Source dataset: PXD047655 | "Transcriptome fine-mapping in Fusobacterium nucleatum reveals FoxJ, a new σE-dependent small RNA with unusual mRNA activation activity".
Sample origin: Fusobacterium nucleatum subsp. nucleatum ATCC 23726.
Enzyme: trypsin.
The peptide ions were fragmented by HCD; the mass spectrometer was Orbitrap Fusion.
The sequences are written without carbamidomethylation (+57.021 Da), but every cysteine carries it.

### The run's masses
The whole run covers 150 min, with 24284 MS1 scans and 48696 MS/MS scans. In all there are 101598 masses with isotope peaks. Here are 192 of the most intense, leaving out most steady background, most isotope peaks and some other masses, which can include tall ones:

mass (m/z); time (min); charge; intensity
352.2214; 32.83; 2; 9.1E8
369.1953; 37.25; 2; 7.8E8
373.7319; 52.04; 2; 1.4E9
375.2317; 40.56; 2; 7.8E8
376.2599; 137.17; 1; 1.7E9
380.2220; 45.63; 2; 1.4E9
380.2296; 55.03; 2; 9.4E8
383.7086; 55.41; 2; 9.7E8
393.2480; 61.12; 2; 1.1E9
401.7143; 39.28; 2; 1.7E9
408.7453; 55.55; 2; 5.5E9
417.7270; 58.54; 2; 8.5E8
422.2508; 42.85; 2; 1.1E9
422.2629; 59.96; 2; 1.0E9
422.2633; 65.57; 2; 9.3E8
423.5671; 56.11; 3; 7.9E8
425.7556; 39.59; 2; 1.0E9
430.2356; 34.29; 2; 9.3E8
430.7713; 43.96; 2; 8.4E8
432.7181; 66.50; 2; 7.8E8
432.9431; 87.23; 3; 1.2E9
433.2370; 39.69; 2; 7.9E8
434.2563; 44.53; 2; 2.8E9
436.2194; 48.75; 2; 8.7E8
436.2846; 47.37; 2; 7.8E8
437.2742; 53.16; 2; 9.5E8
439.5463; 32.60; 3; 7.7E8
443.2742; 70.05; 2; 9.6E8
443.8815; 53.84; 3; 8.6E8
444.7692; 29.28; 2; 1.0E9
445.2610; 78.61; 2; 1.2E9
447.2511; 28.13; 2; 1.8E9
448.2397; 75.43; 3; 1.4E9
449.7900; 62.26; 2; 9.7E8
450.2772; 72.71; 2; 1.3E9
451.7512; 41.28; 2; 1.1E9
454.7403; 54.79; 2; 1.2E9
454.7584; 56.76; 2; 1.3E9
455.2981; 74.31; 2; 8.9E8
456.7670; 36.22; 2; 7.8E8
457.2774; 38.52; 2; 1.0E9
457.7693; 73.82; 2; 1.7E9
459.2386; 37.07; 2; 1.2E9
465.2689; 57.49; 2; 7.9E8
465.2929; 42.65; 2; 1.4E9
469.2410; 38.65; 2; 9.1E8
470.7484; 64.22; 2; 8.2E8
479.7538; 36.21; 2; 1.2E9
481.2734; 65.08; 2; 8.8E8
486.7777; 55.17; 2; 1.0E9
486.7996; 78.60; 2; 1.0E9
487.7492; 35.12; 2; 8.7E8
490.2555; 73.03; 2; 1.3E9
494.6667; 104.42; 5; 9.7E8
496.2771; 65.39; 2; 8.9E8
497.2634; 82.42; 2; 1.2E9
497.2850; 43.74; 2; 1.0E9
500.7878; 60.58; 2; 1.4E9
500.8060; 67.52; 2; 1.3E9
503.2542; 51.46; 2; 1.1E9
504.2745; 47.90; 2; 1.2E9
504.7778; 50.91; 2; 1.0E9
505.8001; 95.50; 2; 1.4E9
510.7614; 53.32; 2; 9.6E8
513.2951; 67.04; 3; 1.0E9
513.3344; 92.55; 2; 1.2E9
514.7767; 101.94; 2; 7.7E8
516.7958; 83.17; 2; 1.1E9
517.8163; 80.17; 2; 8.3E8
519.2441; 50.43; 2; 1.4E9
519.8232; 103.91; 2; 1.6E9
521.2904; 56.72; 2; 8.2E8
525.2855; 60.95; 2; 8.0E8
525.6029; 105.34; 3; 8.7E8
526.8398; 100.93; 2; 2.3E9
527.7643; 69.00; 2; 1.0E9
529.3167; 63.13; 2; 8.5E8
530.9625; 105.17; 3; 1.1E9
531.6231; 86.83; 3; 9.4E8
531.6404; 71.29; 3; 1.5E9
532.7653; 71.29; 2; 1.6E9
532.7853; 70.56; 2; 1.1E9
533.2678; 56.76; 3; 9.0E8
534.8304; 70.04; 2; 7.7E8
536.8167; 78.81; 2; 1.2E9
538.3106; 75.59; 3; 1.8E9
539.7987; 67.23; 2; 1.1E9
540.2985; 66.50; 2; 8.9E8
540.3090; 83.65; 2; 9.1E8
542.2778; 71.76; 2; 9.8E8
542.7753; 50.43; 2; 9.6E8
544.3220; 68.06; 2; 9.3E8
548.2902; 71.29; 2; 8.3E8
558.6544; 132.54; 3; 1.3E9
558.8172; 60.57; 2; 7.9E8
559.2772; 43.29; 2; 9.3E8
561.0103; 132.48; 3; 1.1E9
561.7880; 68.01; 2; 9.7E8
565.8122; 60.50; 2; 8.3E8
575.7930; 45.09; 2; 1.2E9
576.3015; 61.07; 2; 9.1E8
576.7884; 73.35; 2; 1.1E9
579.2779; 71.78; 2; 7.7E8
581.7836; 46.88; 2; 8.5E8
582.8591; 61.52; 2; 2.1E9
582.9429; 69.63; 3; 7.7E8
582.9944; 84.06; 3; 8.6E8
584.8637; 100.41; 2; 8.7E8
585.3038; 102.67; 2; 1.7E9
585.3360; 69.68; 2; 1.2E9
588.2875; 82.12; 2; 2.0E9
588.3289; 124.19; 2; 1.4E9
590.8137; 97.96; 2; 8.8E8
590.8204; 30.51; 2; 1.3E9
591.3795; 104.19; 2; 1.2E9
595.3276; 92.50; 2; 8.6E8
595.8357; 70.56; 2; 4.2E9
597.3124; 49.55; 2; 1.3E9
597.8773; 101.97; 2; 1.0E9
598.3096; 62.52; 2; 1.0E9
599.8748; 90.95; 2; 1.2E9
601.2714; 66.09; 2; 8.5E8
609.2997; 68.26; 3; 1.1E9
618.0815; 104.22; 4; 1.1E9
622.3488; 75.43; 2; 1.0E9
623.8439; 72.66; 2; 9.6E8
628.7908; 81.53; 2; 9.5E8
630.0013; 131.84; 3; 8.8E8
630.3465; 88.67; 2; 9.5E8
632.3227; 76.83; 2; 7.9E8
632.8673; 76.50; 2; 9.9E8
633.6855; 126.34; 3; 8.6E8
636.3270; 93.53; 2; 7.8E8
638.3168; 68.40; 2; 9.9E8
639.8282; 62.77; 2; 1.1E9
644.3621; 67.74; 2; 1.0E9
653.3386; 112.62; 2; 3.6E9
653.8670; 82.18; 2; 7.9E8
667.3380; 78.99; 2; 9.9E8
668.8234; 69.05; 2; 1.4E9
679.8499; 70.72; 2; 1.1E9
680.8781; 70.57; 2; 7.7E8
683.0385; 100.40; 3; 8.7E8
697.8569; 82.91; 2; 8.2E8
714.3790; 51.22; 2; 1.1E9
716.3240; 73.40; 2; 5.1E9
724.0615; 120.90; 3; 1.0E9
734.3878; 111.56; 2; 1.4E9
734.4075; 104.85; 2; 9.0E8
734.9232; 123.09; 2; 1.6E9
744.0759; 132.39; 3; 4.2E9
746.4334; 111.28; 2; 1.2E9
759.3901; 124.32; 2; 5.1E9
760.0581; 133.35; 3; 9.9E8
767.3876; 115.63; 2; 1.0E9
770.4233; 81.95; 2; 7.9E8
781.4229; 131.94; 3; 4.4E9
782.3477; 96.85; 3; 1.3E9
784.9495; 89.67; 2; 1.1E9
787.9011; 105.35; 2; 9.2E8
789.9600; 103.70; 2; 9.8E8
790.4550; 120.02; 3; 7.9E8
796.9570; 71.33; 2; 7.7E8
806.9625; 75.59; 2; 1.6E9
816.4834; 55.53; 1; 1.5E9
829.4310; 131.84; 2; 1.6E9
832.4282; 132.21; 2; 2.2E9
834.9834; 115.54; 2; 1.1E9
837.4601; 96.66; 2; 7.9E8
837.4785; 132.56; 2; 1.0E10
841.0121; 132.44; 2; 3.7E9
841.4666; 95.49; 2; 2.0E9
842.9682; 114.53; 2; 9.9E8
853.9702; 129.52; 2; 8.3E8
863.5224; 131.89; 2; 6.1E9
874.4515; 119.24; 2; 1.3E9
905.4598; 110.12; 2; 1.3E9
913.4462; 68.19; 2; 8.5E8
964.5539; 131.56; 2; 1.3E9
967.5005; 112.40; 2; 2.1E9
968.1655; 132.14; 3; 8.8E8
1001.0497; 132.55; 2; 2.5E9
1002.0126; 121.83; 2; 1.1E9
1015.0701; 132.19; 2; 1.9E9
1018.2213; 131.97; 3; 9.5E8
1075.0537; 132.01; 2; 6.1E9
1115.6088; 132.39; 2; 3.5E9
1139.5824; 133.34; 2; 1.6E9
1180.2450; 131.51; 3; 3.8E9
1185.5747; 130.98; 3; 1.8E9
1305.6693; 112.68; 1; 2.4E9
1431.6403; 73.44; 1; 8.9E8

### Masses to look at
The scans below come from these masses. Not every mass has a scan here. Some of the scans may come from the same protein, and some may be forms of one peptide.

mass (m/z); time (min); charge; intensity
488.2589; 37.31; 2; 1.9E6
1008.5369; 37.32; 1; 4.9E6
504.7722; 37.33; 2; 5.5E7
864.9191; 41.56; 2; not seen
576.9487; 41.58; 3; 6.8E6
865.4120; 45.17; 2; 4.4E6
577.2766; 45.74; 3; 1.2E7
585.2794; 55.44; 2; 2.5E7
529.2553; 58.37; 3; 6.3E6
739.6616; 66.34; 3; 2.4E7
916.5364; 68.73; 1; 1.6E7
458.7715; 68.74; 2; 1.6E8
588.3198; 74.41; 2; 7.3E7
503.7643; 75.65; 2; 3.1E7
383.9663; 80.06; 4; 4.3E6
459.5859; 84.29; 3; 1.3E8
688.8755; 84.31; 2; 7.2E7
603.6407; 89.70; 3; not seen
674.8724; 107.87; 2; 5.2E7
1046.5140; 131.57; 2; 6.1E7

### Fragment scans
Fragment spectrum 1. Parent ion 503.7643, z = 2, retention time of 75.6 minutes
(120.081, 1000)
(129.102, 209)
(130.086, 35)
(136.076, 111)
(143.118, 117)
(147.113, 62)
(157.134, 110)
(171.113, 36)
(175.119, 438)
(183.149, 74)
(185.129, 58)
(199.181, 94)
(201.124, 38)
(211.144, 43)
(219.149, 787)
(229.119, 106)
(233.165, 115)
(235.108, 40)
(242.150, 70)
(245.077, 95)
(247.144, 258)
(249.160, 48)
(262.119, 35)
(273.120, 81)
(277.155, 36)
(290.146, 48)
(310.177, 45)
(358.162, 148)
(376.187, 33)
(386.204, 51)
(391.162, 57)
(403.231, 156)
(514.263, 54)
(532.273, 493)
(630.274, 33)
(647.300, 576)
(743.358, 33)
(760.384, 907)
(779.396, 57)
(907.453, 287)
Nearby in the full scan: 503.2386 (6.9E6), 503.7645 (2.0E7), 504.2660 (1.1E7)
Candidate sequences:
1) VFLDEIDR | 0.99
Peak labels: 120.081 -> immonium F, 175.119 -> y1, 201.124 -> LD-CO internal, 219.149 -> a2, 229.119 -> LD internal, 245.077 -> DE internal, 247.144 -> b2, 273.120 -> y2-NH3, 290.146 -> y2, 358.162 -> LDE internal, 376.187 -> FLD internal, 386.204 -> y3-NH3, 403.231 -> y3, 514.263 -> y4-H2O, 532.273 -> y4, 630.274 -> y5-NH3, 647.300 -> y5, 743.358 -> y6-NH3, 760.384 -> y6, 907.453 -> y7

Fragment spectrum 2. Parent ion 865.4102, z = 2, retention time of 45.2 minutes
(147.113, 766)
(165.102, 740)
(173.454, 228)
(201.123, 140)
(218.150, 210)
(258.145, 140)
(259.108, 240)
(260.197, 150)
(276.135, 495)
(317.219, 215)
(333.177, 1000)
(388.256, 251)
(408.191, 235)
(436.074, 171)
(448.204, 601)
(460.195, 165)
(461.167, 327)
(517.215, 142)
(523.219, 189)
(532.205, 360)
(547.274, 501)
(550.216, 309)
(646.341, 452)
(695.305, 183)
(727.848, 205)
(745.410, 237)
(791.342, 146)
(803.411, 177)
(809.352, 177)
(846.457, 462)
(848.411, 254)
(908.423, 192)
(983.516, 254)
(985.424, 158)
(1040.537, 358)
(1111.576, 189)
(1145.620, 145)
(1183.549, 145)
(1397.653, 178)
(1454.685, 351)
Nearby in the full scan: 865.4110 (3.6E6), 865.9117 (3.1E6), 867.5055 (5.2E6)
Candidate sequences:
1) FQGGN[Deamidated]NAGHTVVVDGEK | 0.50
2) FQGGNN[Deamidated]AGHTVVVDGEK | 0.40
Positional isomers that this scan does not fully resolve.
Peak labels (first sequence): 147.113 -> y1, 201.123 -> TV internal, 258.145 -> y2-H2O, 259.108 -> b2-NH3, 276.135 -> b2, 333.177 -> y3, 448.204 -> y4, 547.274 -> y5, 646.341 -> y6, 745.410 -> y7, 846.457 -> y8, 983.516 -> y9, 1040.537 -> y10, 1111.576 -> y11, 1183.549 -> b12, 1397.653 -> b14

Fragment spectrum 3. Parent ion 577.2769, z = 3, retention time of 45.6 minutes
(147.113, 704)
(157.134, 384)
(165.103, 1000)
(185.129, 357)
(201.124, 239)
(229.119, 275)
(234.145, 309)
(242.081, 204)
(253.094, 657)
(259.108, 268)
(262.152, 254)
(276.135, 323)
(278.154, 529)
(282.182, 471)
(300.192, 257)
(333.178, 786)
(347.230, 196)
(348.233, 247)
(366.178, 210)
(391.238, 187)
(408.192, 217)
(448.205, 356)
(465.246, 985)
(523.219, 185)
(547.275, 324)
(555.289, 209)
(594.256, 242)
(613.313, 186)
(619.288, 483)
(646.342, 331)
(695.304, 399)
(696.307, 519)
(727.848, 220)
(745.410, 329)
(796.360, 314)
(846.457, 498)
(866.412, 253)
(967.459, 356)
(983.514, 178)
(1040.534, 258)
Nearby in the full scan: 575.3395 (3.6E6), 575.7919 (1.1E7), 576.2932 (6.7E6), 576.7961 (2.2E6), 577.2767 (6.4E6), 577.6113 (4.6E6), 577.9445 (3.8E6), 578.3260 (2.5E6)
Candidate sequences:
1) FQGGN[Deamidated]NAGHTVVVDGEK | 0.90
2) FQGGNN[Deamidated]AGHTVVVDGEK | 0.05
Positional isomers that this scan does not fully resolve.
Peak labels (first sequence): 147.113 -> y1, 259.108 -> b2-NH3, 276.135 -> b2, 282.182 -> TVV-H2O internal, 300.192 -> TVV internal, 333.178 -> y3, 448.205 -> y4, 547.275 -> y5, 613.313 -> y12^2, 646.342 -> y6, 745.410 -> y7, 846.457 -> y8, 983.514 -> y9, 1040.534 -> y10

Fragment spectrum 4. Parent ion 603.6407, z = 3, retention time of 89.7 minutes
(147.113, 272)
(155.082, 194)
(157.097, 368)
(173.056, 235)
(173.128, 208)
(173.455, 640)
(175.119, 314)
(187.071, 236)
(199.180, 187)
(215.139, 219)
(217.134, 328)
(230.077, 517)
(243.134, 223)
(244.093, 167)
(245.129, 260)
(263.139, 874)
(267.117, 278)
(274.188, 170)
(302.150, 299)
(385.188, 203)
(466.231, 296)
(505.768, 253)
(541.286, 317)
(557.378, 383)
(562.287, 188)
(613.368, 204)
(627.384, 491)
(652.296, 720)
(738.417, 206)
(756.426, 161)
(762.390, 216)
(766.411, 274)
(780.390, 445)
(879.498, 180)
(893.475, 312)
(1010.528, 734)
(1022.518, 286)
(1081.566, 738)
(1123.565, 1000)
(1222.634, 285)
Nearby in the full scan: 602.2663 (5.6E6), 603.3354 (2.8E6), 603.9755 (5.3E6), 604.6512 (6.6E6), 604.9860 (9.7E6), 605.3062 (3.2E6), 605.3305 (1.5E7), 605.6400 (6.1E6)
Candidate sequences:
1) VGEGPFVTEIKGEFGDK | 0.99
Peak labels: 147.113 -> y1, 157.097 -> b2, 244.093 -> GEG internal, 302.150 -> GPF internal, 466.231 -> y4, 562.287 -> y10^2, 652.296 -> y6, 762.390 -> y14^2, 780.390 -> y7, 893.475 -> y8, 1022.518 -> y9, 1123.565 -> y10, 1222.634 -> y11

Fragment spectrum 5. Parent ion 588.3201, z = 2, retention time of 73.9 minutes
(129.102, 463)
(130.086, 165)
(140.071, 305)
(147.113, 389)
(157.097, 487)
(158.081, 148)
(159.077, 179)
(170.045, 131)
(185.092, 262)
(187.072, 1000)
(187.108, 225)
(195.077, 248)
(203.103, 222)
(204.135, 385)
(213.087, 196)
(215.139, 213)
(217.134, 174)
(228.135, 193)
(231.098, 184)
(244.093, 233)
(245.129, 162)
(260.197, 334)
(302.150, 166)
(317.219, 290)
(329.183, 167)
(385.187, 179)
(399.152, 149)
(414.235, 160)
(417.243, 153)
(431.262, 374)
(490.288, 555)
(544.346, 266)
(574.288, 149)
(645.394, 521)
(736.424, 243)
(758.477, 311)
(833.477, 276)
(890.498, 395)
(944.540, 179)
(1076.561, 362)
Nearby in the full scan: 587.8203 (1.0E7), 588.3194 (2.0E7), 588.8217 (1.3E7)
Relative to scan 4, the neutral mass is about 633.27 Da lighter. The peaks in common include scan 4's b2 and y1. Shifted by that mass: scan 4's y8 to 260.197 (y2 here), y10 to 490.288 (y4 here).
Candidate sequences:
1) VGEGPFVTEIK | 0.99
Peak labels: 129.102 -> a2, 130.086 -> y1-NH3, 147.113 -> y1, 157.097 -> b2, 244.093 -> GEG internal, 260.197 -> y2, 302.150 -> GPF internal, 417.243 -> y7^2, 490.288 -> y4, 574.288 -> PFVTE internal, 736.424 -> y6, 833.477 -> y7, 890.498 -> y8, 1076.561 -> y10
Likely also present: ETGELTLNLGK/2 at m/z 587.82, with 204.135 -> y2, 231.098 -> b2, 317.219 -> y3, 431.262 -> y4, 544.346 -> y5, 645.394 -> y6, 758.477 -> y7, 944.540 -> y9

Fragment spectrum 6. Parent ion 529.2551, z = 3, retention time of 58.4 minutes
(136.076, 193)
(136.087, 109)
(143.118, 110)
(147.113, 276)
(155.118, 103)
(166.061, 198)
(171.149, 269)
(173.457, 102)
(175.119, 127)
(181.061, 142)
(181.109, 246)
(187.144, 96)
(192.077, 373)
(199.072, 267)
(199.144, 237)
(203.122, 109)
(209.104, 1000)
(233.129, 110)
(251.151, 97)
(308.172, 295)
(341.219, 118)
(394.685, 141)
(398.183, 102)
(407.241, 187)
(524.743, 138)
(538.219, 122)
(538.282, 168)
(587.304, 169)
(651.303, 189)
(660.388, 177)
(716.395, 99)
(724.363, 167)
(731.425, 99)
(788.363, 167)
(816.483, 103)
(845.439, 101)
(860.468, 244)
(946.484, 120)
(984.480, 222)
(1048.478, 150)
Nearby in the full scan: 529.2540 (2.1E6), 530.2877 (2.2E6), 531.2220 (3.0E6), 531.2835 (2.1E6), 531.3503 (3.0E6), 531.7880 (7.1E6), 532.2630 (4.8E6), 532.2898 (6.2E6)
Candidate sequences:
1) AHVVMPYHIEM[Oxidation]DK | 0.99
Peak labels: 136.076 -> immonium Y, 147.113 -> y1, 171.149 -> VV-CO internal, 181.109 -> a2, 199.144 -> VV internal, 209.104 -> b2, 251.151 -> HI internal, 308.172 -> b3, 394.685 -> y6^2, 398.183 -> PYH internal, 407.241 -> b4, 524.743 -> y8^2, 538.219 -> y4, 538.282 -> b5, 587.304 -> y5-CH4SO, 651.303 -> y5, 724.363 -> y6-CH4SO, 788.363 -> y6, 984.480 -> y8-CH4SO, 1048.478 -> y8

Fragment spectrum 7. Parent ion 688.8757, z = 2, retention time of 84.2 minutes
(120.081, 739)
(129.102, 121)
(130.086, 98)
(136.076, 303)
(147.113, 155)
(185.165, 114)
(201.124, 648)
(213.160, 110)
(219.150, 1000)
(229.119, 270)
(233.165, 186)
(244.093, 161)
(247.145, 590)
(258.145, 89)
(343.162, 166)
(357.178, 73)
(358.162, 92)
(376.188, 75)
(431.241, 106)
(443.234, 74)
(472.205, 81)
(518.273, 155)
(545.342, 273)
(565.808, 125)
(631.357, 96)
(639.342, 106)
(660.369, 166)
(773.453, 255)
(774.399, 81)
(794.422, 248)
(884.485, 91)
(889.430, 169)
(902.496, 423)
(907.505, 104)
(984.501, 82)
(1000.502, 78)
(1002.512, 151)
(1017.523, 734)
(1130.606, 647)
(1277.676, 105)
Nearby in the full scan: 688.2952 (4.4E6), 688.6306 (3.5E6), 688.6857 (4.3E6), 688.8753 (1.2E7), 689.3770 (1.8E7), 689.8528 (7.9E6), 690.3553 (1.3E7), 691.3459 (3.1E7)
Relative to scan 1, this peptide measures about 370.22 Da heavier. Recurring here: scan 1's b2. Moved by the same mass: that scan's y1 to 545.342 (y4 here), y2 to 660.369 (y5 here), y3 to 773.453 (y6 here), y4 to 902.496 (y7 here), y5 to 1017.523 (y8 here).
Candidate sequences:
1) VFLDEIDRIEK | 0.99
Peak labels: 120.081 -> immonium F, 129.102 -> y1-H2O, 130.086 -> y1-NH3, 147.113 -> y1, 219.150 -> a2, 247.145 -> b2, 258.145 -> y2-H2O, 358.162 -> LDE internal, 376.188 -> FLD internal, 443.234 -> y7-NH3^2, 545.342 -> y4, 565.808 -> y9^2, 639.342 -> y10^2, 660.369 -> y5, 773.453 -> y6, 884.485 -> y7-H2O, 902.496 -> y7, 1000.502 -> y8-NH3, 1017.523 -> y8, 1130.606 -> y9, 1277.676 -> y10
Likely also present: DINEIYISHFK/2 at m/z 689.85, with 229.119 -> b2, 343.162 -> b3, 431.241 -> y3, 472.205 -> b4, 518.273 -> y4, 631.357 -> y5, 794.422 -> y6, 907.505 -> y7

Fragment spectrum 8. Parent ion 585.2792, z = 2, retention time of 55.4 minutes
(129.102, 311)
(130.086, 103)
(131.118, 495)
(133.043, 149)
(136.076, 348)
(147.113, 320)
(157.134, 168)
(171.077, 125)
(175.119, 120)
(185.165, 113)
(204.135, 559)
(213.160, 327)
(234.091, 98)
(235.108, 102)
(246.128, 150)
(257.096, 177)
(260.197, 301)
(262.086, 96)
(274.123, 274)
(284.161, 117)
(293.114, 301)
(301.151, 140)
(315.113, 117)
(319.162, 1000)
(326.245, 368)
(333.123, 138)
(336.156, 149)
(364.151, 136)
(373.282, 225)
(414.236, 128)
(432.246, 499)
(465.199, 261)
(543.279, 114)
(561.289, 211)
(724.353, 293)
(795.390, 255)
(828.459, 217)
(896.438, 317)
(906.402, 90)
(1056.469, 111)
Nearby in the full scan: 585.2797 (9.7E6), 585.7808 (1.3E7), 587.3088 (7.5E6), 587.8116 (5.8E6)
Candidate sequences:
1) ICTAYEIDGK | 0.99
Peak labels: 129.102 -> y1-H2O, 130.086 -> y1-NH3, 133.043 -> immonium C(cam), 136.076 -> immonium Y, 147.113 -> y1, 204.135 -> y2, 234.091 -> CT-CO internal, 235.108 -> AY internal, 246.128 -> a2, 262.086 -> CT internal, 274.123 -> b2, 293.114 -> YE internal, 301.151 -> y3-H2O, 315.113 -> CTA-H2O internal, 319.162 -> y3, 333.123 -> CTA internal, 336.156 -> TAY internal, 364.151 -> AYE internal, 414.236 -> y4-H2O, 432.246 -> y4, 465.199 -> TAYE internal, 543.279 -> y5-H2O, 561.289 -> y5, 724.353 -> y6, 795.390 -> y7, 896.438 -> y8, 1056.469 -> y9

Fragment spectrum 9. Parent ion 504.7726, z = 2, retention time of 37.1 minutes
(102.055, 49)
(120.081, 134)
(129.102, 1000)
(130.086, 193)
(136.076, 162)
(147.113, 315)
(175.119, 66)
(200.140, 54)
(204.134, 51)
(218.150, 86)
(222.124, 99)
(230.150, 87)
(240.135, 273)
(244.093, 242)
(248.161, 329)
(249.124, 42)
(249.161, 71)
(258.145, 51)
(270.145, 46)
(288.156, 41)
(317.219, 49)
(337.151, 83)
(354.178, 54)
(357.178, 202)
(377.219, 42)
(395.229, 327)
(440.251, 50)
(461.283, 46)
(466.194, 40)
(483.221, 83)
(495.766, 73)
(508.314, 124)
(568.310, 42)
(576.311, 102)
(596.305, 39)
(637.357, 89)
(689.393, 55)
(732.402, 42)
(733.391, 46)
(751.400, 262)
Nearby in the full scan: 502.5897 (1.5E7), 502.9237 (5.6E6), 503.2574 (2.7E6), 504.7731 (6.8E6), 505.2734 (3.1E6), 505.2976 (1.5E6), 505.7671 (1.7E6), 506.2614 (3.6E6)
Candidate sequences:
1) EKNEIFTK | 0.99
Peak labels: 102.055 -> a1, 120.081 -> immonium F, 129.102 -> y1-H2O, 130.086 -> y1-NH3, 147.113 -> y1, 230.150 -> a2, 240.135 -> b2-H2O, 244.093 -> NE internal, 248.161 -> y2, 249.124 -> FT internal, 258.145 -> b2, 354.178 -> b3-H2O, 357.178 -> NEI internal, 377.219 -> y3-H2O, 395.229 -> y3, 440.251 -> y7^2, 483.221 -> b4-H2O, 495.766 -> prec-H2O^2, 508.314 -> y4, 596.305 -> b5-H2O, 637.357 -> y5, 733.391 -> y6-H2O, 751.400 -> y6

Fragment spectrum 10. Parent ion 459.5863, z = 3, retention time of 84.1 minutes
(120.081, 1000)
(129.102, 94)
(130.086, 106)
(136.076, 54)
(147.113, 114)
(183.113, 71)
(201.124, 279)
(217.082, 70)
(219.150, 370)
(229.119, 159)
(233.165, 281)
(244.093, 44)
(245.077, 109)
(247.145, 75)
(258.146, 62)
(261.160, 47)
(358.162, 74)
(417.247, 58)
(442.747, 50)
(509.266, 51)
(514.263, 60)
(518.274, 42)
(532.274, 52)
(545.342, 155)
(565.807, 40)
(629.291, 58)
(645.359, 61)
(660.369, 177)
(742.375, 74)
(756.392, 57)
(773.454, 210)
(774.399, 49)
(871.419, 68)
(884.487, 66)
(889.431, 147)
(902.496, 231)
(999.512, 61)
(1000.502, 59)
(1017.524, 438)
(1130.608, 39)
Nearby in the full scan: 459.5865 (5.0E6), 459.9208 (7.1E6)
Same neutral mass as scan 7, at another charge and at about the same time. Recurring here: that scan's y1, y4, y5, y6, y7, y8, y9 and y9^2.
Candidate sequences:
1) VFLDEIDRIEK | 0.99
Peak labels: 120.081 -> immonium F, 129.102 -> y1-H2O, 130.086 -> y1-NH3, 147.113 -> y1, 201.124 -> LD-CO internal, 217.082 -> DE-CO internal, 219.150 -> a2, 229.119 -> LD internal, 233.165 -> FL-CO internal, 245.077 -> DE internal, 247.145 -> b2, 258.146 -> y2-H2O, 261.160 -> FL internal, 358.162 -> LDE internal, 442.747 -> y7-H2O^2, 509.266 -> y8^2, 514.263 -> EIDR internal, 545.342 -> y4, 565.807 -> y9^2, 660.369 -> y5, 773.454 -> y6, 884.487 -> y7-H2O, 902.496 -> y7, 999.512 -> y8-H2O, 1000.502 -> y8-NH3, 1017.524 -> y8, 1130.608 -> y9

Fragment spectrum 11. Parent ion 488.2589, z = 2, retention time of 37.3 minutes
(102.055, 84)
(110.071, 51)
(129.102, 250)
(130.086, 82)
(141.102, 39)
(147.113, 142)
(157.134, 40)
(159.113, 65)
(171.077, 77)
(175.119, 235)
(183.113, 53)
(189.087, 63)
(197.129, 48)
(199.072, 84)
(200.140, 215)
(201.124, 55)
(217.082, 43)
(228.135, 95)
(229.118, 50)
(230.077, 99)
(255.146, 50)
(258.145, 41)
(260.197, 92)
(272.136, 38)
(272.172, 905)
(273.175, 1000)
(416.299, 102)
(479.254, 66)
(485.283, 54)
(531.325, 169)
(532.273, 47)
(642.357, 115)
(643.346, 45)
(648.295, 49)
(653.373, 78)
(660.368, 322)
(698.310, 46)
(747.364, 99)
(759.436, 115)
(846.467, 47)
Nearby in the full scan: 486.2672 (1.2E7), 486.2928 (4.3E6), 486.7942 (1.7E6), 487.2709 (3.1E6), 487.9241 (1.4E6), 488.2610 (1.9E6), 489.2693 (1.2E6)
Candidate sequences:
1) ESVEDRIK | 0.99
Peak labels: 102.055 -> a1, 129.102 -> y1-H2O, 130.086 -> y1-NH3, 147.113 -> y1, 189.087 -> a2, 199.072 -> b2-H2O, 217.082 -> b2, 260.197 -> y2, 416.299 -> y3, 479.254 -> prec-H2O^2, 531.325 -> y4, 642.357 -> y5-H2O, 643.346 -> y5-NH3, 660.368 -> y5, 698.310 -> b6-H2O, 759.436 -> y6, 846.467 -> y7

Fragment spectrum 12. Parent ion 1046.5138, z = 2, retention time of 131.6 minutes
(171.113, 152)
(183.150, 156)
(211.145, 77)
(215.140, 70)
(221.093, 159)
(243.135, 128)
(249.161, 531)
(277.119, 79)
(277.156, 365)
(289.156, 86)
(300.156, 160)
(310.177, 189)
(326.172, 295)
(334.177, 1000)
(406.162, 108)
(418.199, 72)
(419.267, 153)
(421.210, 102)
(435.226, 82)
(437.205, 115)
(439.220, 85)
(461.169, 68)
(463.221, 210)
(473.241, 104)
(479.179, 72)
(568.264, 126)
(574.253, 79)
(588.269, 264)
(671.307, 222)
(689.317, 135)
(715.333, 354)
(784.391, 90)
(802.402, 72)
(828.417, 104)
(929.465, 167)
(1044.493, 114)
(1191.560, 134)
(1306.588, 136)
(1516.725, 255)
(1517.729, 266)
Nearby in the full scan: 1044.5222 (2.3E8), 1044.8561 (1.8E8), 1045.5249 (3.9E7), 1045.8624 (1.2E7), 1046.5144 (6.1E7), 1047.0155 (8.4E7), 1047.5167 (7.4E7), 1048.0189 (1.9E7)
Candidate sequences:
1) IYGLEPLDFDTIFEEYK | 0.99
Peak labels: 171.113 -> GL internal, 183.150 -> PL-CO internal, 211.145 -> PL internal, 215.140 -> TI internal, 221.093 -> YG internal, 243.135 -> LE internal, 249.161 -> a2, 277.119 -> FE internal, 277.156 -> b2, 300.156 -> GLE internal, 310.177 -> y2, 326.172 -> PLD internal, 334.177 -> b3, 406.162 -> FEE internal, 421.210 -> y3-H2O, 439.220 -> y3, 463.221 -> YGLE internal, 473.241 -> PLDF internal, 479.179 -> DFDT internal, 568.264 -> y4, 588.269 -> PLDFD internal, 689.317 -> PLDFDT internal, 715.333 -> y5, 828.417 -> y6, 929.465 -> y7, 1044.493 -> y8, 1191.560 -> y9, 1306.588 -> y10, 1516.725 -> y12, 1517.729 -> y12 iso1

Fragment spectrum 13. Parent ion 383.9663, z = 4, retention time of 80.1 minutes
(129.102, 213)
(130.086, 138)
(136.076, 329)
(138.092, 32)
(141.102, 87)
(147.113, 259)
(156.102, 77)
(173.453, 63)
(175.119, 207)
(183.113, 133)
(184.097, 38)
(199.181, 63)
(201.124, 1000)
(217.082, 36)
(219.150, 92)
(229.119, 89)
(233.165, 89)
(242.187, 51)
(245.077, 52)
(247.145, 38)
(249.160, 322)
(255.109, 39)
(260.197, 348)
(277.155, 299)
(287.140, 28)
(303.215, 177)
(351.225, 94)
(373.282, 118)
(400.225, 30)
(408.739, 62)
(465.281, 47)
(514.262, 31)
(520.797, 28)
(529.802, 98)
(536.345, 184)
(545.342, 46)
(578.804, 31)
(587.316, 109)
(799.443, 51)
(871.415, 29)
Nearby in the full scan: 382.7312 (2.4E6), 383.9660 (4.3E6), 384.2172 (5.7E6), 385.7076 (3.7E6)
Relative to scan 10, this peptide measures about 156.10 Da heavier. Shared peaks include that scan's b2. Shifted by that mass, divided by the ion's charge: that scan's y1 to 303.215 (y2 here), y8^2 to 587.316 (y9^2 here).
Candidate sequences:
1) VFLDEIDRIEKR | 0.99
Peak labels: 175.119 -> y1, 219.150 -> a2, 247.145 -> b2, 303.215 -> y2, 351.225 -> y5^2, 400.225 -> y6-NH3^2, 408.739 -> y6^2, 465.281 -> y7^2, 514.262 -> EIDR internal, 520.797 -> y8-H2O^2, 529.802 -> y8^2, 545.342 -> y4, 578.804 -> y9-NH3^2, 587.316 -> y9^2, 799.443 -> y6-NH3

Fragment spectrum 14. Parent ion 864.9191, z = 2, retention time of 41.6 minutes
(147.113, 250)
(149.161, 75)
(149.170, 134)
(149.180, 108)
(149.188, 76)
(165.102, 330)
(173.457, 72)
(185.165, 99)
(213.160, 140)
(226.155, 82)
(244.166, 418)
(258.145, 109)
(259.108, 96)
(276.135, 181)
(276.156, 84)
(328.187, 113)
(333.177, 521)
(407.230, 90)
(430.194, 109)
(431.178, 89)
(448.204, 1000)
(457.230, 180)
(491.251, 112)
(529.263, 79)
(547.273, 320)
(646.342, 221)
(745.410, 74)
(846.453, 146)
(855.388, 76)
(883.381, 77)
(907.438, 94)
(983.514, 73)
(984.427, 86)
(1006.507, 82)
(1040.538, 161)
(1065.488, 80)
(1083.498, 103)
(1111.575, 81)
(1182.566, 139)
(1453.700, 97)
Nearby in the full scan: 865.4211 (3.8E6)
Compared with scan 3, the neutral mass is about 0.99 Da lighter. Recurring here: scan 3's y3, y4, y5, y6, y7, y8, y9 and y10.
Candidate sequences:
1) FQGGNNAGHTVVVDGEK | 0.99
Peak labels: 147.113 -> y1, 258.145 -> y2-H2O, 259.108 -> b2-NH3, 276.135 -> b2, 276.156 -> y2, 333.177 -> y3, 430.194 -> y4-H2O, 431.178 -> y4-NH3, 448.204 -> y4, 529.263 -> y5-H2O, 547.273 -> y5, 646.342 -> y6, 745.410 -> y7, 846.453 -> y8, 855.388 -> a9, 883.381 -> b9, 983.514 -> y9, 984.427 -> b10, 1040.538 -> y10, 1065.488 -> b11-H2O, 1083.498 -> b11, 1111.575 -> y11, 1182.566 -> b12

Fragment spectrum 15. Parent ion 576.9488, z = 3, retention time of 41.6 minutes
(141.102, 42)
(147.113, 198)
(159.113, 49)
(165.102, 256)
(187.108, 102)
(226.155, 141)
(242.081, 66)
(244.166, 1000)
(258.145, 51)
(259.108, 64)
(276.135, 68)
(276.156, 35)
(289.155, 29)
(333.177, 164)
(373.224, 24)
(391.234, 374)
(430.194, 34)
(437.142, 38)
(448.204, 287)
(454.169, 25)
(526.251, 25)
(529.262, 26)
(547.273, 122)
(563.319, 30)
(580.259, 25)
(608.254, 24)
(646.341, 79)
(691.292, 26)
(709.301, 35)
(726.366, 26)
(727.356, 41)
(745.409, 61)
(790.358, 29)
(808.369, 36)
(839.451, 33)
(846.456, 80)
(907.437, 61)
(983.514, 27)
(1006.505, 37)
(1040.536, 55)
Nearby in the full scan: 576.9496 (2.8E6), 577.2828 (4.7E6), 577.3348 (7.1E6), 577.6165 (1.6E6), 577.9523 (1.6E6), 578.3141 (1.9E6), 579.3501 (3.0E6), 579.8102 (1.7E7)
The same neutral mass as scan 14, at another charge and at about the same time. Shared peaks include scan 14's y3, y4, y5, y6, y7, y8, y9 and y10.
Candidate sequences:
1) FQGGNNAGHTVVVDGEK | 0.99
Peak labels: 147.113 -> y1, 258.145 -> y2-H2O, 259.108 -> b2-NH3, 276.135 -> b2, 276.156 -> y2, 333.177 -> y3, 430.194 -> y4-H2O, 448.204 -> y4, 529.262 -> y5-H2O, 547.273 -> y5, 646.341 -> y6, 745.409 -> y7, 846.456 -> y8, 983.514 -> y9, 1040.536 -> y10

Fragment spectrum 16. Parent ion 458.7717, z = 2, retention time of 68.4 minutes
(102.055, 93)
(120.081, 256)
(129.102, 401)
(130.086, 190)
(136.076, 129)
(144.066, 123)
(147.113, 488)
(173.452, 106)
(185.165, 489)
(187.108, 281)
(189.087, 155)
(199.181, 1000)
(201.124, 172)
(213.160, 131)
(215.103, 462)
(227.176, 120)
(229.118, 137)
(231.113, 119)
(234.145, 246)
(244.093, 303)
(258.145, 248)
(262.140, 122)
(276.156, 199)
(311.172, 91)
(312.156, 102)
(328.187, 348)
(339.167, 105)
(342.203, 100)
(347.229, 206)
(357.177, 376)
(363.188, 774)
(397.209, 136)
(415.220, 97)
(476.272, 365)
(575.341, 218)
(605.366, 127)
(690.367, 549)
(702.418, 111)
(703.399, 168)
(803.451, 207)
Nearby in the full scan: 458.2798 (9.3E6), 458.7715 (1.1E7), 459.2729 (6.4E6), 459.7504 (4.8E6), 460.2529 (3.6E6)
Candidate sequences:
1) IIDVLSEK | 0.99
Peak labels: 102.055 -> immonium E, 129.102 -> y1-H2O, 130.086 -> y1-NH3, 147.113 -> y1, 185.165 -> VL-CO internal, 187.108 -> DV-CO internal, 199.181 -> a2, 201.124 -> LS internal, 213.160 -> VL internal, 215.103 -> DV internal, 227.176 -> b2, 229.118 -> ID internal, 258.145 -> y2-H2O, 276.156 -> y2, 328.187 -> IDV internal, 342.203 -> b3, 363.188 -> y3, 415.220 -> DVLS internal, 476.272 -> y4, 575.341 -> y5, 690.367 -> y6, 803.451 -> y7

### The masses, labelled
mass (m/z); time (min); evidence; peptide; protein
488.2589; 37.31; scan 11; ESVEDRIK; purA
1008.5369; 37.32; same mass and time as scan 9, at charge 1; EKNEIFTK; purA
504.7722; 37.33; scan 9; EKNEIFTK; purA
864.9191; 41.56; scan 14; FQGGNNAGHTVVVDGEK; purA
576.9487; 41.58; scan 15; FQGGNNAGHTVVVDGEK; purA
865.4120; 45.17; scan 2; FQGGN[Deamidated]NAGHTVVVDGEK (site uncertain); purA
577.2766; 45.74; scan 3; FQGGN[Deamidated]NAGHTVVVDGEK (site uncertain); purA
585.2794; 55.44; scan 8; ICTAYEIDGK; a variant or close relative of purA
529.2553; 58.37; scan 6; AHVVMPYHIEM[Oxidation]DK; a variant or close relative of purA
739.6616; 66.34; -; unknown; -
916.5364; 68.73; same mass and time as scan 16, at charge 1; IIDVLSEK; purA
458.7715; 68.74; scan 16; IIDVLSEK; purA
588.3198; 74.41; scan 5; VGEGPFVTEIK; purA
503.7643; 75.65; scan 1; VFLDEIDR; purA
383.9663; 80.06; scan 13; VFLDEIDRIEKR; purA
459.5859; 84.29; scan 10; VFLDEIDRIEK; purA
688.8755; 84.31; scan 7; VFLDEIDRIEK; purA
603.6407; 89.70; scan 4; VGEGPFVTEIKGEFGDK; purA
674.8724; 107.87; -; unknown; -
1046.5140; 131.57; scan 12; IYGLEPLDFDTIFEEYK; purA

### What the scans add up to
- Scans 1, 2, 3, 4, 5, 6, 7, 8, 9, 10, 11, 12, 13, 14, 15 and 16: 12 peptides of Adenylosuccinate synthetase (purA, P58793) or of its close relatives.